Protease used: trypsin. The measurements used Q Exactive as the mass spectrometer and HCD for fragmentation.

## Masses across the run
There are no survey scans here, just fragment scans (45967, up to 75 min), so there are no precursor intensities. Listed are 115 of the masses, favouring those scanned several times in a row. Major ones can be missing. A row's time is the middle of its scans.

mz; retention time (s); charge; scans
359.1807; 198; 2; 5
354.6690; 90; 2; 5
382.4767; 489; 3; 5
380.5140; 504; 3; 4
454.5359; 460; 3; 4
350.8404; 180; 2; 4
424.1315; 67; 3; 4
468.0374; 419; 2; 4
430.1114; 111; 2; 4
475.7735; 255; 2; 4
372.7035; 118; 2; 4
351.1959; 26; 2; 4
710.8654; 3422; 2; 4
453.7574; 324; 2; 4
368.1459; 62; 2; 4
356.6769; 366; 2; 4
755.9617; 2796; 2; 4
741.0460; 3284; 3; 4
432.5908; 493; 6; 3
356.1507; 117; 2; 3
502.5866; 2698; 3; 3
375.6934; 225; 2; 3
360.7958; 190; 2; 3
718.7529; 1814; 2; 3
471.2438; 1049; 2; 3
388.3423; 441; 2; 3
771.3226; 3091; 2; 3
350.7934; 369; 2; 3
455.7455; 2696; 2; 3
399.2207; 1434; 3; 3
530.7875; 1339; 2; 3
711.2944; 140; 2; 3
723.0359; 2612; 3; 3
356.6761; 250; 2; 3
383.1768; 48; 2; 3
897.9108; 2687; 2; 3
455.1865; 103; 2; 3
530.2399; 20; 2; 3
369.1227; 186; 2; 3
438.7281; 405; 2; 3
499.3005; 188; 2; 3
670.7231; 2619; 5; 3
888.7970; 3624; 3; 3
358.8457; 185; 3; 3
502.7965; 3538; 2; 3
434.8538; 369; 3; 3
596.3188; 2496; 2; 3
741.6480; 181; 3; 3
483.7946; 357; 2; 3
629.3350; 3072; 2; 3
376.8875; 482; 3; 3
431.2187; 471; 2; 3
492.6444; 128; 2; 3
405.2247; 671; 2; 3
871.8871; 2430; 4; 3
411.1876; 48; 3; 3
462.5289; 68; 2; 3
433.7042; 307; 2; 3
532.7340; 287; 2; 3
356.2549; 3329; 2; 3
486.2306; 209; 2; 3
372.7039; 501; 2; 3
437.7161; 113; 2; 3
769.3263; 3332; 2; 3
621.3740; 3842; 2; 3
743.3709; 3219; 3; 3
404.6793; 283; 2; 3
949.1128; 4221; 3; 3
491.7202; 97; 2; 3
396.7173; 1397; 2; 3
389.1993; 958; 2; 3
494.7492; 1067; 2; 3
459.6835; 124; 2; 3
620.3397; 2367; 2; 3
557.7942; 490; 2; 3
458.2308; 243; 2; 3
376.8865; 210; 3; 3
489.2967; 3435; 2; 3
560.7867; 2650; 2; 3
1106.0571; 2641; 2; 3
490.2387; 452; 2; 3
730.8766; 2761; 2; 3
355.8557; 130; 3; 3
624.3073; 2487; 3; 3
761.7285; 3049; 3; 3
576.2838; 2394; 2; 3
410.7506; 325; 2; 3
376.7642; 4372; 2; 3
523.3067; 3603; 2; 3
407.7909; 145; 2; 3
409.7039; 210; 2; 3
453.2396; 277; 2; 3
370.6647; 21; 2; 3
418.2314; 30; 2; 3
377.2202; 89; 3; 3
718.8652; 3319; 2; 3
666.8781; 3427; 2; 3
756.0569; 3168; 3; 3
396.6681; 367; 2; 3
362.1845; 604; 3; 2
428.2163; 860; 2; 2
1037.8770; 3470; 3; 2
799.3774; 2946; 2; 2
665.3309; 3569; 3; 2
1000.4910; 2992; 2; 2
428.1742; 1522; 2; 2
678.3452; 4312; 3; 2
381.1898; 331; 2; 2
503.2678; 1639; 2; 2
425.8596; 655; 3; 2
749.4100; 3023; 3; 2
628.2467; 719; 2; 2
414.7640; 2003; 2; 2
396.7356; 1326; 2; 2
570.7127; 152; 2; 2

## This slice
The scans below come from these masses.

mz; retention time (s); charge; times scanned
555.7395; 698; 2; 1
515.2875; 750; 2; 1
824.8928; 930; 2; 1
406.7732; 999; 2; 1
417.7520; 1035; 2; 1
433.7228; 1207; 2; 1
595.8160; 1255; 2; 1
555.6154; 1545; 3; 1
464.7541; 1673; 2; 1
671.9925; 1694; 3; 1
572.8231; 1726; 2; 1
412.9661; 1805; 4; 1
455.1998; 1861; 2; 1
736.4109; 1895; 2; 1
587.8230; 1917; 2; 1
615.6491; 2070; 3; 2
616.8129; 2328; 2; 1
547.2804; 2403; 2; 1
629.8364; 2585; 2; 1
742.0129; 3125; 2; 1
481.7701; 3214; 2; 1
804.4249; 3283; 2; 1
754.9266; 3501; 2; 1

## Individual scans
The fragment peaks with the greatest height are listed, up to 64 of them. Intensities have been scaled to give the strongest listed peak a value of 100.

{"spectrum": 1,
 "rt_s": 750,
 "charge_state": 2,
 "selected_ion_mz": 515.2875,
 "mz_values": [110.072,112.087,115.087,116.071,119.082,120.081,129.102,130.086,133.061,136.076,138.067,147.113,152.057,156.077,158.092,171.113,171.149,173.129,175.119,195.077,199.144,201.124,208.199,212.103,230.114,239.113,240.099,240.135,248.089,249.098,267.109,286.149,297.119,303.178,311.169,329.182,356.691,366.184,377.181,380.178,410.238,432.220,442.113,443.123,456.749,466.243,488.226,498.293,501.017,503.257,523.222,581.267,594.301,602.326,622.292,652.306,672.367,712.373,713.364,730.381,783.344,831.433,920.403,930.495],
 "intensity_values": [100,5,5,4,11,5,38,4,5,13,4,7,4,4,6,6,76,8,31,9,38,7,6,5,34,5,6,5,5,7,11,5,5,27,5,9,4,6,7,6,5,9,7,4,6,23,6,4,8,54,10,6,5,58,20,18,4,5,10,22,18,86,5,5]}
Candidates: {"VVTQVAEQR": "firm, 99%"}
Assignments: [(112.09, "imm(R-NH3)"), (158.09, "y1-NH3"), (171.11, "int VA"), (171.15, "a2"), (173.13, "int VT-CO"), (175.12, "y1"), (199.14, "b2"), (201.12, "int VT"), (212.10, "int TQ-H2O"), (230.11, "int TQ"), (286.15, "y2-NH3"), (303.18, "y2"), (311.17, "int VTQ-H2O"), (329.18, "int VTQ"), (356.69, "y6-H2O^2"), (410.24, "b4-H2O"), (432.22, "y3"), (456.75, "y8-H2O^2"), (503.26, "y4"), (602.33, "y5"), (712.37, "y6-H2O"), (713.36, "y6-NH3"), (730.38, "y6"), (831.43, "y7"), (930.50, "y8")]

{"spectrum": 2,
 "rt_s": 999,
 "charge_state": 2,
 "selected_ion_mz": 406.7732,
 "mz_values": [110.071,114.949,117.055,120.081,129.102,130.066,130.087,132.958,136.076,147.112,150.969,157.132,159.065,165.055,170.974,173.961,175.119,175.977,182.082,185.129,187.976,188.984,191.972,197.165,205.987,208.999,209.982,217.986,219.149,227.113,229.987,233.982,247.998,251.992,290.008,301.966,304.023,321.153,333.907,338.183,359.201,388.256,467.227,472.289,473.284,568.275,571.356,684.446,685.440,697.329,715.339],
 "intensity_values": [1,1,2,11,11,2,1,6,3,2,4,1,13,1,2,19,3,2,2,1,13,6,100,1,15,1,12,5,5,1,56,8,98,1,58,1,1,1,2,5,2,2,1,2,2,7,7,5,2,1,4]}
Candidates: {"KLVLPSR": "good, 90%"}
Assignments: [(175.12, "y1"), (359.20, "y3"), (472.29, "y4"), (571.36, "y5"), (684.45, "y6")]

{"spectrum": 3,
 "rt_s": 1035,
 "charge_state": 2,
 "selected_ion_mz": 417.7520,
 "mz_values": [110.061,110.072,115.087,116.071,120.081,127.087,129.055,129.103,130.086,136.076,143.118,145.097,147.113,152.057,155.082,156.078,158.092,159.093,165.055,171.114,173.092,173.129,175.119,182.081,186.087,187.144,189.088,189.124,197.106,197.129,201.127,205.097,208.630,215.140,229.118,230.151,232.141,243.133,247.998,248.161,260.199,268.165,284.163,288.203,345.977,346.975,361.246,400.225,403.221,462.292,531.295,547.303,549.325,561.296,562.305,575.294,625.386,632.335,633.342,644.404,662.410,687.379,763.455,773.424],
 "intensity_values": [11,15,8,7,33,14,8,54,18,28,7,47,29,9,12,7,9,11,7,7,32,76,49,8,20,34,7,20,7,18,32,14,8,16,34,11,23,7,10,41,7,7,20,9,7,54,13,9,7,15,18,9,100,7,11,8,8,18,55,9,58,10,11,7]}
Candidates: {"ATISTLTK": "firm, 99%"}
Assignments: [(129.10, "y1-H2O"), (130.09, "y1-NH3"), (145.10, "a2"), (147.11, "y1"), (155.08, "b2-H2O"), (173.09, "b2"), (230.15, "y2-H2O"), (248.16, "y2"), (268.17, "b3-H2O"), (361.25, "y3"), (403.22, "int TIST"), (462.29, "y4"), (549.33, "y5"), (644.40, "y6-H2O"), (662.41, "y6"), (763.46, "y7")]

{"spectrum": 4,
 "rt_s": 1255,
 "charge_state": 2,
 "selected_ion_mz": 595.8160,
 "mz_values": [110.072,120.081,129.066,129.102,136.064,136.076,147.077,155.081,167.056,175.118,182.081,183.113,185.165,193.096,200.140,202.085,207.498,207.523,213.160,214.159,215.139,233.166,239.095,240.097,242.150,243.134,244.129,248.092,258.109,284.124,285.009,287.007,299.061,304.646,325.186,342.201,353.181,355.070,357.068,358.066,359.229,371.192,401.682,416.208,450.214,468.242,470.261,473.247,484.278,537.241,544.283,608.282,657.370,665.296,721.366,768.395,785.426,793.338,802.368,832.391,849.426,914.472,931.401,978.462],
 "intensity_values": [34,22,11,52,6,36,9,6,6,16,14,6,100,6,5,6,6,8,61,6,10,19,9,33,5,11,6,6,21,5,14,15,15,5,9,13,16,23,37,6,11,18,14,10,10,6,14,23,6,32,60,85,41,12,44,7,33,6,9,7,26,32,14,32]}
Candidates: {"VLEQIASQM[+15.9949]R": "firm, 99%"}
Assignments: [(175.12, "y1"), (185.17, "a2"), (213.16, "b2"), (304.65, "y5^2"), (342.20, "b3"), (353.18, "int LEQ-H2O"), (371.19, "int LEQ"), (416.21, "y7-H2O^2"), (450.21, "y3"), (470.26, "b4"), (473.25, "y4-CH4SO"), (484.28, "int LEQI"), (537.24, "y4"), (544.28, "y5-CH4SO"), (608.28, "y5"), (657.37, "y6-CH4SO"), (721.37, "y6"), (785.43, "y7-CH4SO"), (832.39, "y7-NH3"), (849.43, "y7"), (914.47, "y8-CH4SO"), (978.46, "y8")]

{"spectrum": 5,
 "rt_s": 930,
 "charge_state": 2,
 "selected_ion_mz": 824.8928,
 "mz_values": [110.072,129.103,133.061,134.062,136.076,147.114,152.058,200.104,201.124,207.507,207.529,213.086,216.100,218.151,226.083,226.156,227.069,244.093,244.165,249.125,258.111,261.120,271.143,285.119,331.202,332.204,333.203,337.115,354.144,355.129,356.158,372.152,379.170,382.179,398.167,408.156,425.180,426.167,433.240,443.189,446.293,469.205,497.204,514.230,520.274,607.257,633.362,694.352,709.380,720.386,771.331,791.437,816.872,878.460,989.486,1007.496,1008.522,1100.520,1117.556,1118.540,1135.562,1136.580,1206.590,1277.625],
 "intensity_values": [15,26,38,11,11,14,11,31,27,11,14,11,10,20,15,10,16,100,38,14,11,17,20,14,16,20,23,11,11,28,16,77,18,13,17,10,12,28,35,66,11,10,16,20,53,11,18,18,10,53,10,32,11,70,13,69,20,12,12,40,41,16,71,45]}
Candidates: {"DQQAAQESASLSSQAK": "firm, 99%"}
Assignments: [(129.10, "y1-H2O"), (147.11, "y1"), (200.10, "int QA"), (201.12, "y2-NH3"), (216.10, "a2"), (218.15, "y2"), (226.08, "b2-H2O"), (227.07, "b2-NH3"), (244.09, "b2"), (258.11, "int QE"), (271.14, "int QAA"), (354.14, "b3-H2O"), (355.13, "b3-NH3"), (372.15, "b3"), (425.18, "b4-H2O"), (426.17, "b4-NH3"), (433.24, "y4"), (443.19, "b4"), (497.20, "b5-NH3"), (514.23, "b5"), (520.27, "y5"), (633.36, "y6"), (694.35, "y14-H2O^2"), (720.39, "y7"), (771.33, "b7"), (791.44, "y8"), (878.46, "y9"), (989.49, "y10-H2O"), (1007.50, "y10"), (1117.56, "y11-H2O"), (1118.54, "y11-NH3"), (1135.56, "y11"), (1206.59, "y12"), (1277.63, "y13")]

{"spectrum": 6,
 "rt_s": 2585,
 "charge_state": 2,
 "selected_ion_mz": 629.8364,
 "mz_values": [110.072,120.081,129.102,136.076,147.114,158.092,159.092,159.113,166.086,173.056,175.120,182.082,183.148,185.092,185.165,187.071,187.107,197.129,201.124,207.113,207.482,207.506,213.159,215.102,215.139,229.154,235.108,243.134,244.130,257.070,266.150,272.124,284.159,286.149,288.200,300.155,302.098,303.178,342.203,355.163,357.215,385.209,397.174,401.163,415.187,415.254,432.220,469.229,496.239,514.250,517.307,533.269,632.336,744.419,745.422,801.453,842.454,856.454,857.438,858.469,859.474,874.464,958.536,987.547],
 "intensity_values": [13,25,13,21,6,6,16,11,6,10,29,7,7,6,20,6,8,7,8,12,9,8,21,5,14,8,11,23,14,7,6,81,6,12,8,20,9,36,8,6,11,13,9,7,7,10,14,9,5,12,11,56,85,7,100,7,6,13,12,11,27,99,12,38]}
Candidates: {"GDVLEIVTEQR": "firm, 99%"}
Assignments: [(158.09, "y1-NH3"), (173.06, "b2"), (175.12, "y1"), (185.17, "int VL-CO"), (187.11, "int DV-CO"), (201.12, "int VT"), (213.16, "int VL"), (215.10, "int DV"), (215.14, "int LE-CO"), (243.13, "int LE"), (244.13, "a3"), (272.12, "b3"), (286.15, "y2-NH3"), (303.18, "y2"), (342.20, "int VLE"), (357.22, "a4"), (385.21, "b4"), (432.22, "y3"), (496.24, "b5-H2O"), (514.25, "b5"), (533.27, "y4"), (632.34, "y5"), (745.42, "y6"), (856.45, "y7-H2O"), (857.44, "y7-NH3"), (874.46, "y7"), (987.55, "y8")]

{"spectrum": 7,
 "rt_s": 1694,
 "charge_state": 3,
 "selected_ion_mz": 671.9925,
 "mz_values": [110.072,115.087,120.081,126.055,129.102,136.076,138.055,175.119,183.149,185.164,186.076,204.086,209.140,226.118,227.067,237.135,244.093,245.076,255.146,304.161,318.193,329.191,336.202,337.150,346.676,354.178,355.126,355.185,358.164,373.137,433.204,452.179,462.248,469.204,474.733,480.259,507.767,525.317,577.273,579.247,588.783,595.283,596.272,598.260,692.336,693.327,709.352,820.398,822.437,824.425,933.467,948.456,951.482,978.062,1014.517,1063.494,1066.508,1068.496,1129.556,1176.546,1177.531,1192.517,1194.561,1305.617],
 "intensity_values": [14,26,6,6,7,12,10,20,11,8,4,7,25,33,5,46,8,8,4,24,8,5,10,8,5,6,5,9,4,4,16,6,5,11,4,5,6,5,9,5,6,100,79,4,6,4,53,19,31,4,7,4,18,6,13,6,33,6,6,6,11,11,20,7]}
Candidates: {"HVVGSDPQQDELIYEER": "firm, 99%"}
Assignments: [(110.07, "imm(H)"), (136.08, "imm(Y)"), (175.12, "y1"), (209.14, "a2"), (226.12, "int PQ"), (227.07, "int DE-H2O"), (237.14, "b2"), (244.09, "int QD"), (245.08, "int DE"), (304.16, "y2"), (318.19, "b3-H2O"), (336.20, "b3"), (346.68, "b7^2"), (354.18, "int PQQ"), (355.13, "int QDE-H2O"), (355.19, "y5^2"), (358.16, "int DEL"), (373.14, "int QDE"), (433.20, "y3"), (462.25, "b5-H2O"), (469.20, "int DPQQ"), (474.73, "b9^2"), (480.26, "b5"), (577.27, "b6-H2O"), (579.25, "y4-NH3"), (588.78, "y9-H2O^2"), (595.28, "b6"), (596.27, "y4"), (692.34, "b7"), (709.35, "y5"), (820.40, "b8"), (822.44, "y6"), (933.47, "y7-H2O"), (948.46, "b9"), (951.48, "y7"), (1063.49, "b10"), (1066.51, "y8"), (1176.55, "y9-H2O"), (1177.53, "y9-NH3"), (1192.52, "b11"), (1194.56, "y9"), (1305.62, "b12")]

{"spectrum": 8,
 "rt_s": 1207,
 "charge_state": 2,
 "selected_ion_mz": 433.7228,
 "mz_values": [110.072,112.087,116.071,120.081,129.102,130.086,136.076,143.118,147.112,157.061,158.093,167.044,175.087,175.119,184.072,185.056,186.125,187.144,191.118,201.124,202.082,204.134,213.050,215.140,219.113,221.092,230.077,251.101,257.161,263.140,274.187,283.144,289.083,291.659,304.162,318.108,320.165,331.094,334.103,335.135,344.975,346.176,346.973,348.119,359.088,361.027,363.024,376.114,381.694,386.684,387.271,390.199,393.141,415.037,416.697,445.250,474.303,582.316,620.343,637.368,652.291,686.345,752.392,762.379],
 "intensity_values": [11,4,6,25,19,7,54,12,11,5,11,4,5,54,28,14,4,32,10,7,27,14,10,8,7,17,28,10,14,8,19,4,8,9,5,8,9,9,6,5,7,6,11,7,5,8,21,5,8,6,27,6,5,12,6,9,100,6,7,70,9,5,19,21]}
Candidates: {"NDYSLVR": "firm, 99%"}
Assignments: [(112.09, "imm(R-NH3)"), (136.08, "imm(Y)"), (158.09, "y1-NH3"), (175.12, "y1"), (201.12, "int SL"), (202.08, "a2"), (213.05, "b2-NH3"), (230.08, "b2"), (251.10, "int YS"), (257.16, "y2-NH3"), (274.19, "y2"), (376.11, "b3-NH3"), (387.27, "y3"), (393.14, "b3"), (474.30, "y4"), (620.34, "y5-NH3"), (637.37, "y5"), (752.39, "y6")]

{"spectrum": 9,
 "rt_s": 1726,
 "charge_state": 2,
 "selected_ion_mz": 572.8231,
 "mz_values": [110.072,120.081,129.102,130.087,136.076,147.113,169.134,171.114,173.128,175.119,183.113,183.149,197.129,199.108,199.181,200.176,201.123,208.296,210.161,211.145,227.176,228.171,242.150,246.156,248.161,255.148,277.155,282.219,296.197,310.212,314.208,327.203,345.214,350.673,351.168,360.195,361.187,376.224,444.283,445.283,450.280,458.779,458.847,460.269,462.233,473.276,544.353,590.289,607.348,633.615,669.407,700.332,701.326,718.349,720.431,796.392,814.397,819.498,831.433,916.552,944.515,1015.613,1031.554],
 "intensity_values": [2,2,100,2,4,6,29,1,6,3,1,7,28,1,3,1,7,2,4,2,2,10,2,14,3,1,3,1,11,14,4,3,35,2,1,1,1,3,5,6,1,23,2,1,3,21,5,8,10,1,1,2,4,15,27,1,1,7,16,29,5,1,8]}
Candidates: {"ISILQQTDAR": "firm, 99%"}
Assignments: [(173.13, "a2"), (175.12, "y1"), (183.11, "b2-H2O"), (201.12, "b2"), (246.16, "y2"), (296.20, "b3-H2O"), (314.21, "b3"), (350.67, "y6-H2O^2"), (351.17, "y6-NH3^2"), (361.19, "y3"), (462.23, "y4"), (590.29, "y5"), (700.33, "y6-H2O"), (701.33, "y6-NH3"), (718.35, "y6"), (814.40, "y7-NH3"), (831.43, "y7"), (944.52, "y8"), (1031.55, "y9")]
Probably mixed in: KVPVIYVPTK, 2+, precursor 572.36. Ions: y1 147.11, b2 228.17, y2 248.16, y3 345.21, y4 444.28, y5 607.35, y6 720.43, y7 819.50, y8 916.55, y9 1015.61

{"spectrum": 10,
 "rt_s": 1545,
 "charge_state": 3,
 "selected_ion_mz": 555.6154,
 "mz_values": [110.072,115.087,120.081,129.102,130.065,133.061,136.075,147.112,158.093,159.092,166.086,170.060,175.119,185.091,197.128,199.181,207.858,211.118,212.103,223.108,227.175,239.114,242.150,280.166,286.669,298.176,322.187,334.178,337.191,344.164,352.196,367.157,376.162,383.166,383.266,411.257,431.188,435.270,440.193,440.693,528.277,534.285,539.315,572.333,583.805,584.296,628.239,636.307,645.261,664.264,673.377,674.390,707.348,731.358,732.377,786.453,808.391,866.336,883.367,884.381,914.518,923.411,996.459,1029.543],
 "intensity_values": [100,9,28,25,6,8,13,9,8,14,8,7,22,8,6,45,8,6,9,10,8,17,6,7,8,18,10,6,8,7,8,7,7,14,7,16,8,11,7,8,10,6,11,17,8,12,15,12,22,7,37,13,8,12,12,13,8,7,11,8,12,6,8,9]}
Candidates: {"HTM[+15.9949]IHDQITHLFR": "firm, 99%"}
Assignments: [(110.07, "imm(H)"), (120.08, "imm(F)"), (158.09, "y1-NH3"), (175.12, "y1"), (211.12, "a2"), (239.11, "b2"), (242.15, "int QI"), (286.67, "y4^2"), (322.19, "y2"), (337.19, "y5^2"), (352.20, "int ITH"), (367.16, "b6-H2O^2"), (376.16, "b6^2"), (431.19, "b7-H2O^2"), (435.27, "y3"), (440.19, "b7^2"), (440.69, "b7^2+i"), (534.29, "p-CH4SO^3"), (572.33, "y4"), (583.81, "y9^2"), (673.38, "y5"), (786.45, "y6"), (914.52, "y7"), (1029.54, "y8")]

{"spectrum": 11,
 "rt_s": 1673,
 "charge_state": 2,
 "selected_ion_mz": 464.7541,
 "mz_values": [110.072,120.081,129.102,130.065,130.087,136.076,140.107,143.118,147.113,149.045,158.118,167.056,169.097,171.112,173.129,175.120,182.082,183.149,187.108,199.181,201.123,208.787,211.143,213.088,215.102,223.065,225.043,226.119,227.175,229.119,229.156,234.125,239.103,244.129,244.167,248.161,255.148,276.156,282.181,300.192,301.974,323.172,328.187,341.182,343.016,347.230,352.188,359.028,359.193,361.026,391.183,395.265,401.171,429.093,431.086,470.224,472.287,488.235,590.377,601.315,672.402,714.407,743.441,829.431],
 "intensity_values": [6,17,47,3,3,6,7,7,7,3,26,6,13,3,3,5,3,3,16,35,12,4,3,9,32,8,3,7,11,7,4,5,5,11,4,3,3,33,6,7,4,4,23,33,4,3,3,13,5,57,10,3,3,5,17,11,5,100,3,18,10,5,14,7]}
Candidates: {"VDIIPDKE": "firm, 99%"}
Assignments: [(187.11, "a2"), (215.10, "b2"), (276.16, "y2"), (300.19, "a3"), (328.19, "b3"), (341.18, "int PDK"), (391.18, "y3"), (470.22, "y4-H2O"), (488.24, "y4"), (601.32, "y5"), (714.41, "y6"), (829.43, "y7")]

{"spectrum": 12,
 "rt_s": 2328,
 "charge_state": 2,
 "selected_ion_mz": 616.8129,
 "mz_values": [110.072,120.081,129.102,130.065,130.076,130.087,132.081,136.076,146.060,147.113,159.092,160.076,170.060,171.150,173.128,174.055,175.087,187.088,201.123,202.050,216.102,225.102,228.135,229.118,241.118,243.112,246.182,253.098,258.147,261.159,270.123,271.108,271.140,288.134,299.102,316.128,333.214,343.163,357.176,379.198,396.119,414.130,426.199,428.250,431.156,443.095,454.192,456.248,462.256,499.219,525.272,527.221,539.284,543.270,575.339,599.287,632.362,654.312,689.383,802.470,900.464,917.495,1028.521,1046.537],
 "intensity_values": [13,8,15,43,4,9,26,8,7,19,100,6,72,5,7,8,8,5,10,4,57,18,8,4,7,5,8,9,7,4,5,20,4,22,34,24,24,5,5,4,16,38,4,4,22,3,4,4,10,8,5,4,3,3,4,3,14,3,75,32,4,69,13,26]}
Candidates: {"WEDIGGLESVK": "firm, 99%"}
Assignments: [(129.10, "y1-H2O"), (130.09, "y1-NH3"), (147.11, "y1"), (159.09, "imm(W)"), (201.12, "int DI-CO"), (228.14, "int IGG"), (229.12, "int DI"), (246.18, "y2"), (288.13, "a2"), (316.13, "b2"), (333.21, "y3"), (343.16, "int DIGG"), (357.18, "int GGLE"), (431.16, "b3"), (462.26, "y4"), (575.34, "y5"), (632.36, "y6"), (689.38, "y7"), (802.47, "y8"), (900.46, "y9-NH3"), (917.50, "y9"), (1028.52, "y10-H2O"), (1046.54, "y10")]

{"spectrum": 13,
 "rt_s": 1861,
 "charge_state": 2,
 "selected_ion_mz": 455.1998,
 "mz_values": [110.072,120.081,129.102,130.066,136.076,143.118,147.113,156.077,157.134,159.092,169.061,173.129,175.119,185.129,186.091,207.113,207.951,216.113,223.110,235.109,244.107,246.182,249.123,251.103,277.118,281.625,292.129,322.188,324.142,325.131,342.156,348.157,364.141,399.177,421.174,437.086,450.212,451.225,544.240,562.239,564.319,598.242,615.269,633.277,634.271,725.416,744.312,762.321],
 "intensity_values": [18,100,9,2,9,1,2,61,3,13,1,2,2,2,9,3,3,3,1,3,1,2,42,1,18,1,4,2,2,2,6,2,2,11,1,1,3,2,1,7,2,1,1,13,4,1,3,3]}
Candidates: {"FEAYGWH": "firm, 99%"}
Assignments: [(110.07, "imm(H)"), (120.08, "imm(F)"), (136.08, "imm(Y)"), (156.08, "y1"), (159.09, "imm(W)"), (207.11, "int AY-CO"), (216.11, "int GW-CO"), (235.11, "int AY"), (244.11, "int GW"), (249.12, "a2"), (277.12, "b2"), (281.63, "y4^2"), (292.13, "int AYG"), (342.16, "y2"), (348.16, "b3"), (399.18, "y3"), (421.17, "int EAYG"), (562.24, "y4"), (633.28, "y5"), (744.31, "y6-H2O"), (762.32, "y6")]

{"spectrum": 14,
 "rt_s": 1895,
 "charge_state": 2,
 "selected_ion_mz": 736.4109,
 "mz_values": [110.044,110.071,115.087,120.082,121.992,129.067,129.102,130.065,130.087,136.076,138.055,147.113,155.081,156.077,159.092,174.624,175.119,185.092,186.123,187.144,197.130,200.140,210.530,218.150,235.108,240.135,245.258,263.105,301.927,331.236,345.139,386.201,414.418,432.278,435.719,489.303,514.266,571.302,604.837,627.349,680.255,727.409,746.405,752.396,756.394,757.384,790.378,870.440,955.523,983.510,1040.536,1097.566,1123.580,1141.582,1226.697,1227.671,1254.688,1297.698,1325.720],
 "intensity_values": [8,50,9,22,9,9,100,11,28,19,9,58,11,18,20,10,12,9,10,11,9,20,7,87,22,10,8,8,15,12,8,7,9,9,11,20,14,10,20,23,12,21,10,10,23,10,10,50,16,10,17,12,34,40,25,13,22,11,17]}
Candidates: {"REEVIENLGTIAK": "firm, 99%"}
Assignments: [(129.10, "y1-H2O"), (130.09, "y1-NH3"), (147.11, "y1"), (200.14, "y2-H2O"), (218.15, "y2"), (331.24, "y3"), (432.28, "y4"), (435.72, "b7^2"), (489.30, "y5"), (514.27, "b4"), (571.30, "b10^2"), (627.35, "b5"), (727.41, "p-H2O^2"), (756.39, "b6"), (870.44, "b7"), (955.52, "a8"), (983.51, "b8"), (1040.54, "b9"), (1123.58, "b10-H2O"), (1141.58, "b10"), (1254.69, "b11"), (1297.70, "y12-H2O"), (1325.72, "b12")]

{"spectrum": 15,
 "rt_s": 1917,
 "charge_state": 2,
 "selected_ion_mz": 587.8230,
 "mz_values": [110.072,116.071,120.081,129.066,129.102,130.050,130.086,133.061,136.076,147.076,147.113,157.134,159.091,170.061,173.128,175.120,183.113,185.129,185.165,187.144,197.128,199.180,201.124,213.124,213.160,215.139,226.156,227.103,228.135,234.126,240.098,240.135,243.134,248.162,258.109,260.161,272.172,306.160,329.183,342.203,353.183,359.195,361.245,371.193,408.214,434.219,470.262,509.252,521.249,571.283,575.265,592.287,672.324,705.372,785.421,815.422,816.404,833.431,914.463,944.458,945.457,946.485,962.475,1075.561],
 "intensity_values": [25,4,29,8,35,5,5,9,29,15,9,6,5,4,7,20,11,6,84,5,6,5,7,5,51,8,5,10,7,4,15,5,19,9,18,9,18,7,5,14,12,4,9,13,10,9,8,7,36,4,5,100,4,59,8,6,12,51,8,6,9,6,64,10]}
Relative to scan 4, this peptide measures about 15.99 Da lighter. The peaks in common include scan 4's b2, b3, b4 and y1. Moved by the same mass: that scan's y3 to 434.22, y4 to 521.25, y5 to 592.29, y6 to 705.37, y7 to 833.43.
Candidates: {"VLEQIASQMR": "good, 90%"}
Assignments: [(157.13, "int IA-CO"), (175.12, "y1"), (185.13, "int IA"), (185.17, "a2"), (213.16, "b2"), (215.14, "int LE-CO"), (240.10, "int EQ-H2O"), (243.13, "int LE"), (258.11, "int EQ"), (306.16, "y2"), (342.20, "b3"), (353.18, "int LEQ-H2O"), (371.19, "int LEQ"), (408.21, "y7-H2O^2"), (434.22, "y3"), (470.26, "b4"), (521.25, "y4"), (575.27, "y5-NH3"), (592.29, "y5"), (705.37, "y6"), (815.42, "y7-H2O"), (816.40, "y7-NH3"), (833.43, "y7"), (944.46, "y8-H2O"), (945.46, "y8-NH3"), (962.48, "y8"), (1075.56, "y9")]

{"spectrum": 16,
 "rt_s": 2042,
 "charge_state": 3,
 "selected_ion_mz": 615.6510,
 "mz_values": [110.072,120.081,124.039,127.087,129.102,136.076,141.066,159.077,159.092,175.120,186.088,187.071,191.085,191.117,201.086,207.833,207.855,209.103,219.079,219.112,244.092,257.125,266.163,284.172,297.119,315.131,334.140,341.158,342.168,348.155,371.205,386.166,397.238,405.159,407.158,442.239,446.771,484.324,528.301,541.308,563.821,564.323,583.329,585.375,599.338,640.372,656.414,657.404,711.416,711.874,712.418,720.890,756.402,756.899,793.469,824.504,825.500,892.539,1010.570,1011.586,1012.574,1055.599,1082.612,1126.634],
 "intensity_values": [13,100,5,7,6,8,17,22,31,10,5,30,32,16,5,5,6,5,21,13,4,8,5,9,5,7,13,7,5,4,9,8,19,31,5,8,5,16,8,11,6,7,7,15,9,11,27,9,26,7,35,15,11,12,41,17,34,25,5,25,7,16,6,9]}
Candidates: {"GEFAENAAYVHATPVIR": "firm, 99%"}
Assignments: [(110.07, "imm(H)"), (120.08, "imm(F)"), (136.08, "imm(Y)"), (159.08, "a2"), (175.12, "y1"), (186.09, "int NA"), (187.07, "b2"), (191.12, "int FA-CO"), (201.09, "int AE"), (209.10, "int HA"), (219.11, "int FA"), (244.09, "int EN"), (257.13, "int NAA"), (297.12, "int AEN-H2O"), (315.13, "int AEN"), (334.14, "b3"), (348.16, "int EFA"), (386.17, "int AENA"), (397.24, "y7^2"), (446.77, "y8^2"), (484.32, "y4"), (528.30, "y9^2"), (563.82, "y10^2"), (564.32, "y10^2+i"), (585.38, "y5"), (599.34, "y11^2"), (656.41, "y6"), (711.87, "y13-H2O^2"), (720.89, "y13^2"), (756.40, "y14^2"), (756.90, "y14^2+i"), (793.47, "y7"), (892.54, "y8"), (1055.60, "y9"), (1126.63, "y10")]
Probably mixed in: M[+15.9949]AWLAVVASHK, 2+, precursor 614.83. Ions: b2 219.08, y2 284.17, y3 371.21, b3 405.16, y4 442.24, y5 541.31, y7 711.42, y8 824.50

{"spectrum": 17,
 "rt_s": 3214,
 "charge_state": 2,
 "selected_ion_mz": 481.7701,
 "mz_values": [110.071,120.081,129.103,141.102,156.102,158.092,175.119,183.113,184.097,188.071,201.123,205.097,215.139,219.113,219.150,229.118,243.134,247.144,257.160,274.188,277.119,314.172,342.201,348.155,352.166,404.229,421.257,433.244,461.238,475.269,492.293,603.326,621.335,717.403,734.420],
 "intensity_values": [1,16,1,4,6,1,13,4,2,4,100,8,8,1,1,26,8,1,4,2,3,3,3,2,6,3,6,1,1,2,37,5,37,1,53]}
Candidates: {"DILEAFVR": "firm, 99%"}
Assignments: [(120.08, "imm(F)"), (158.09, "y1-NH3"), (175.12, "y1"), (201.12, "a2"), (215.14, "int LE-CO"), (219.11, "int AF"), (219.15, "int FV-CO"), (229.12, "b2"), (243.13, "int LE"), (247.14, "int FV"), (257.16, "y2-NH3"), (274.19, "y2"), (314.17, "int LEA"), (342.20, "b3"), (348.16, "int EAF"), (404.23, "y3-NH3"), (421.26, "y3"), (461.24, "int LEAF"), (475.27, "y4-NH3"), (492.29, "y4"), (603.33, "y5-H2O"), (621.34, "y5"), (734.42, "y6")]

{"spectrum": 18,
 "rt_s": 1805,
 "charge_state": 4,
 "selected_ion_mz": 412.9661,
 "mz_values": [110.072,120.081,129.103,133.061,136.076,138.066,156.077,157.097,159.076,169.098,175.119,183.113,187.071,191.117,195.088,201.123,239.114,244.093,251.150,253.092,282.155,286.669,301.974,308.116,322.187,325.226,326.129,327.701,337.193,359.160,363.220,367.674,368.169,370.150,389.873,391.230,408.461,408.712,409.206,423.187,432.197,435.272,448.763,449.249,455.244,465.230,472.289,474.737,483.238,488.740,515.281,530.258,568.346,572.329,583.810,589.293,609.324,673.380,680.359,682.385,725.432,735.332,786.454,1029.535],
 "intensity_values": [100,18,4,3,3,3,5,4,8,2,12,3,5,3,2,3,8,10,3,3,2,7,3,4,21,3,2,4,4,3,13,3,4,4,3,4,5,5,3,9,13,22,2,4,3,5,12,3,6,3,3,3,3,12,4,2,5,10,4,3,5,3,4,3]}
Compared with scan 10, the neutral mass is about 15.99 Da lighter. Shared peaks include that scan's y3, y4, y4^2, y5, y5^2, y6, y8 and y9^2. Moved by the same mass, divided by the ion's charge: scan 10's b6^2 to 368.17, b7^2 to 432.20.
Candidates: {"HTMIHDQITHLFR": "firm, 99%"}
Assignments: [(110.07, "imm(H)"), (120.08, "imm(F)"), (175.12, "y1"), (239.11, "b2"), (244.09, "int DQ"), (251.15, "int IH"), (253.09, "int HD"), (286.67, "y4^2"), (322.19, "y2"), (337.19, "y5^2"), (359.16, "b6-H2O^2"), (368.17, "b6^2"), (370.15, "b3"), (408.46, "p-H2O^4"), (408.71, "p-NH3^4"), (423.19, "b7-H2O^2"), (432.20, "b7^2"), (435.27, "y3"), (448.76, "y7-H2O^2"), (449.25, "y7-NH3^2"), (455.24, "a4"), (465.23, "b4-H2O"), (483.24, "b4"), (488.74, "b8^2"), (515.28, "y8^2"), (530.26, "b9-H2O^2"), (572.33, "y4"), (583.81, "y9^2"), (673.38, "y5"), (735.33, "b6"), (786.45, "y6"), (1029.54, "y8")]

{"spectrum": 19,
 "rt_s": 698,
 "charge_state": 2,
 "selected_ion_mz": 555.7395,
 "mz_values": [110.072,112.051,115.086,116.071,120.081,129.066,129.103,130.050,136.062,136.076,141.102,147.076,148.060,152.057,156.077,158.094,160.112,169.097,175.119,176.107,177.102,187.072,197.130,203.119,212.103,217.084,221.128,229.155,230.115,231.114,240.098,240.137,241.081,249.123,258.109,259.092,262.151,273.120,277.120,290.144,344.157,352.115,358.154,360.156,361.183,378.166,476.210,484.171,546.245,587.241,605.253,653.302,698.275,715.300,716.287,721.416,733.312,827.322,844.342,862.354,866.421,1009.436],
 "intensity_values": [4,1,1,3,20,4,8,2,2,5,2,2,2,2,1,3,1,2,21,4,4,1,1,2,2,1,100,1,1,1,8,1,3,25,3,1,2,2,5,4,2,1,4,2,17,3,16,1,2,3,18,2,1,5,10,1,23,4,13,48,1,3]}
Candidates: {"TFEQEDADR": "firm, 99%"}
Assignments: [(120.08, "imm(F)"), (158.09, "y1-NH3"), (175.12, "y1"), (187.07, "int DA"), (221.13, "a2"), (230.12, "int EQ-CO"), (231.11, "b2-H2O"), (240.10, "int EQ-H2O"), (249.12, "b2"), (258.11, "int EQ"), (273.12, "y2-NH3"), (277.12, "int FE"), (290.14, "y2"), (344.16, "y3-NH3"), (358.15, "y6-H2O^2"), (360.16, "b3-H2O"), (361.18, "y3"), (378.17, "b3"), (476.21, "y4"), (587.24, "y5-H2O"), (605.25, "y5"), (715.30, "y6-H2O"), (716.29, "y6-NH3"), (733.31, "y6"), (844.34, "y7-H2O"), (862.35, "y7")]

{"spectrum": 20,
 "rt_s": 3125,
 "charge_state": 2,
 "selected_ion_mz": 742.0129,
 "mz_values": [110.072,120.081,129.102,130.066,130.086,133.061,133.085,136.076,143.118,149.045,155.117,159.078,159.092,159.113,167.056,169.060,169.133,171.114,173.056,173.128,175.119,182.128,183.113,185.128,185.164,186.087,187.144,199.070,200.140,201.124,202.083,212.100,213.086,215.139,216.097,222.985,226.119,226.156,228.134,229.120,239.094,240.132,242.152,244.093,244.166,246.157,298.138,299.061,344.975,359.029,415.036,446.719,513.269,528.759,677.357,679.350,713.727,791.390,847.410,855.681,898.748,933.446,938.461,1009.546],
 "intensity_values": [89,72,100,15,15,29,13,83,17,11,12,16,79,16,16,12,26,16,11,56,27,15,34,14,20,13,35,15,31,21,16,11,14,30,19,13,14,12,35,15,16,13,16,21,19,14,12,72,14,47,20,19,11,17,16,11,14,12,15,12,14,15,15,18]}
Candidates: unknown

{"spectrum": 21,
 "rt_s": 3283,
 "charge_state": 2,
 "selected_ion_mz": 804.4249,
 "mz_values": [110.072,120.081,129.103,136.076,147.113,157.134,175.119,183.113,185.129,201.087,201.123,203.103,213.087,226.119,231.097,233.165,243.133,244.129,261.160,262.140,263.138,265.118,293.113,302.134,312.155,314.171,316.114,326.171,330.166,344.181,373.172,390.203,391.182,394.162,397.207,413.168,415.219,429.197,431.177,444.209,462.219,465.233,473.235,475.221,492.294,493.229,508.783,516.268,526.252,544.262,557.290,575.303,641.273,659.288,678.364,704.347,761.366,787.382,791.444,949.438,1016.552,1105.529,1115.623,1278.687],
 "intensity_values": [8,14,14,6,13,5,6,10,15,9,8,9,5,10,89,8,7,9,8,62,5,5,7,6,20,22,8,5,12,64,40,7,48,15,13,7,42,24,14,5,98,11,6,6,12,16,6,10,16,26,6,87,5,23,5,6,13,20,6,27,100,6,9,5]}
Candidates: {"VTEYVPQIADFVAR": "firm, 99%"}
Assignments: [(120.08, "imm(F)"), (136.08, "imm(Y)"), (175.12, "y1"), (183.11, "b2-H2O"), (201.12, "b2"), (312.16, "b3-H2O"), (330.17, "b3"), (465.23, "a4"), (475.22, "b4-H2O"), (492.29, "y4"), (493.23, "b4"), (508.78, "y9^2"), (678.36, "y6"), (791.44, "y7"), (1016.55, "y9"), (1115.62, "y10"), (1278.69, "y11")]

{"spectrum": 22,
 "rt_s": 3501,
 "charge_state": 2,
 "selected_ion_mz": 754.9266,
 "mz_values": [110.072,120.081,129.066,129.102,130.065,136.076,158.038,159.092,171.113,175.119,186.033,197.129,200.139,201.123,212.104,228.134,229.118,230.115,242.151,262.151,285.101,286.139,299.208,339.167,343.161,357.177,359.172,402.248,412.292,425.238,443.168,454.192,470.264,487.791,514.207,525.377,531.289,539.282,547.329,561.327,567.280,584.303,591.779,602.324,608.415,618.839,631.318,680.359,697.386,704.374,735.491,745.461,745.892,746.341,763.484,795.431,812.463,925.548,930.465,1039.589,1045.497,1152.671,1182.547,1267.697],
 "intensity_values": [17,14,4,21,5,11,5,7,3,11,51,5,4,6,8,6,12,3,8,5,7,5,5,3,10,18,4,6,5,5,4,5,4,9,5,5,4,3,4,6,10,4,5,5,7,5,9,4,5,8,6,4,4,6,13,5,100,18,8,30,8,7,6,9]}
Candidates: {"GAIDLNLPLAENLR": "firm, 99%"}
Assignments: [(129.07, "b2"), (175.12, "y1"), (200.14, "int LN-CO"), (201.12, "int ID-CO"), (228.13, "int LN"), (229.12, "int ID"), (242.15, "b3"), (339.17, "b4-H2O"), (343.16, "int DLN"), (357.18, "b4"), (402.25, "y3"), (470.26, "b5"), (531.29, "y4"), (567.28, "b6-NH3"), (584.30, "b6"), (602.32, "y5"), (680.36, "b7-NH3"), (697.39, "b7"), (795.43, "y7-NH3"), (812.46, "y7"), (925.55, "y8"), (1039.59, "y9"), (1152.67, "y10"), (1267.70, "y11")]

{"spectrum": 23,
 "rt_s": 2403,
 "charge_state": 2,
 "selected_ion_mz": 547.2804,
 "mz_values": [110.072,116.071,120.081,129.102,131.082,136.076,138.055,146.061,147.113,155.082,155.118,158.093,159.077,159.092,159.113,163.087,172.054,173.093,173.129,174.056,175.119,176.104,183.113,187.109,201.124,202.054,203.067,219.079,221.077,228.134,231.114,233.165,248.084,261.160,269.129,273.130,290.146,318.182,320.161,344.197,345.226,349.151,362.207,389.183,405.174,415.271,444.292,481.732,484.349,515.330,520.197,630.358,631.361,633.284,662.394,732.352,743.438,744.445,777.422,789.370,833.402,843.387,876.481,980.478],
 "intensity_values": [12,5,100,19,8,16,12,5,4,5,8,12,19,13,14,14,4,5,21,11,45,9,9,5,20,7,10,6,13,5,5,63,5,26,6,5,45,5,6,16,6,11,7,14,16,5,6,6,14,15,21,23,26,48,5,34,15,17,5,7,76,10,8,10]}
Candidates: {"LFTVLDDDR": "firm, 99%"}
Assignments: [(120.08, "imm(F)"), (158.09, "y1-NH3"), (173.13, "int TV-CO"), (175.12, "y1"), (183.11, "int TV-H2O"), (201.12, "int TV"), (233.17, "a2"), (261.16, "b2"), (290.15, "y2"), (344.20, "b3-H2O"), (362.21, "b3"), (405.17, "y3"), (481.73, "y8-H2O^2"), (520.20, "y4"), (633.28, "y5"), (732.35, "y6"), (833.40, "y7"), (980.48, "y8")]

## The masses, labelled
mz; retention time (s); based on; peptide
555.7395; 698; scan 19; TFEQEDADR
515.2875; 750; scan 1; VVTQVAEQR
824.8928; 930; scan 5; DQQAAQESASLSSQAK
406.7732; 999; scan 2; KLVLPSR
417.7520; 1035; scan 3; ATISTLTK
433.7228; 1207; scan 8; NDYSLVR
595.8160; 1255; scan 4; VLEQIASQM[+15.9949]R
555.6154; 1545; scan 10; HTM[+15.9949]IHDQITHLFR
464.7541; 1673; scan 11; VDIIPDKE
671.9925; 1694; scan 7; HVVGSDPQQDELIYEER
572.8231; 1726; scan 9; ISILQQTDAR
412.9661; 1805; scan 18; HTMIHDQITHLFR
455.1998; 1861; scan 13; FEAYGWH
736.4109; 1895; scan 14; REEVIENLGTIAK
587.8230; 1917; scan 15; VLEQIASQMR
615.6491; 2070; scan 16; GEFAENAAYVHATPVIR
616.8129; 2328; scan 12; WEDIGGLESVK
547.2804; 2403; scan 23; LFTVLDDDR
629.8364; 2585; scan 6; GDVLEIVTEQR
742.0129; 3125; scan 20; unlabelled
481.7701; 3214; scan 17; DILEAFVR
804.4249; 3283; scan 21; VTEYVPQIADFVAR
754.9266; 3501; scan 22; GAIDLNLPLAENLR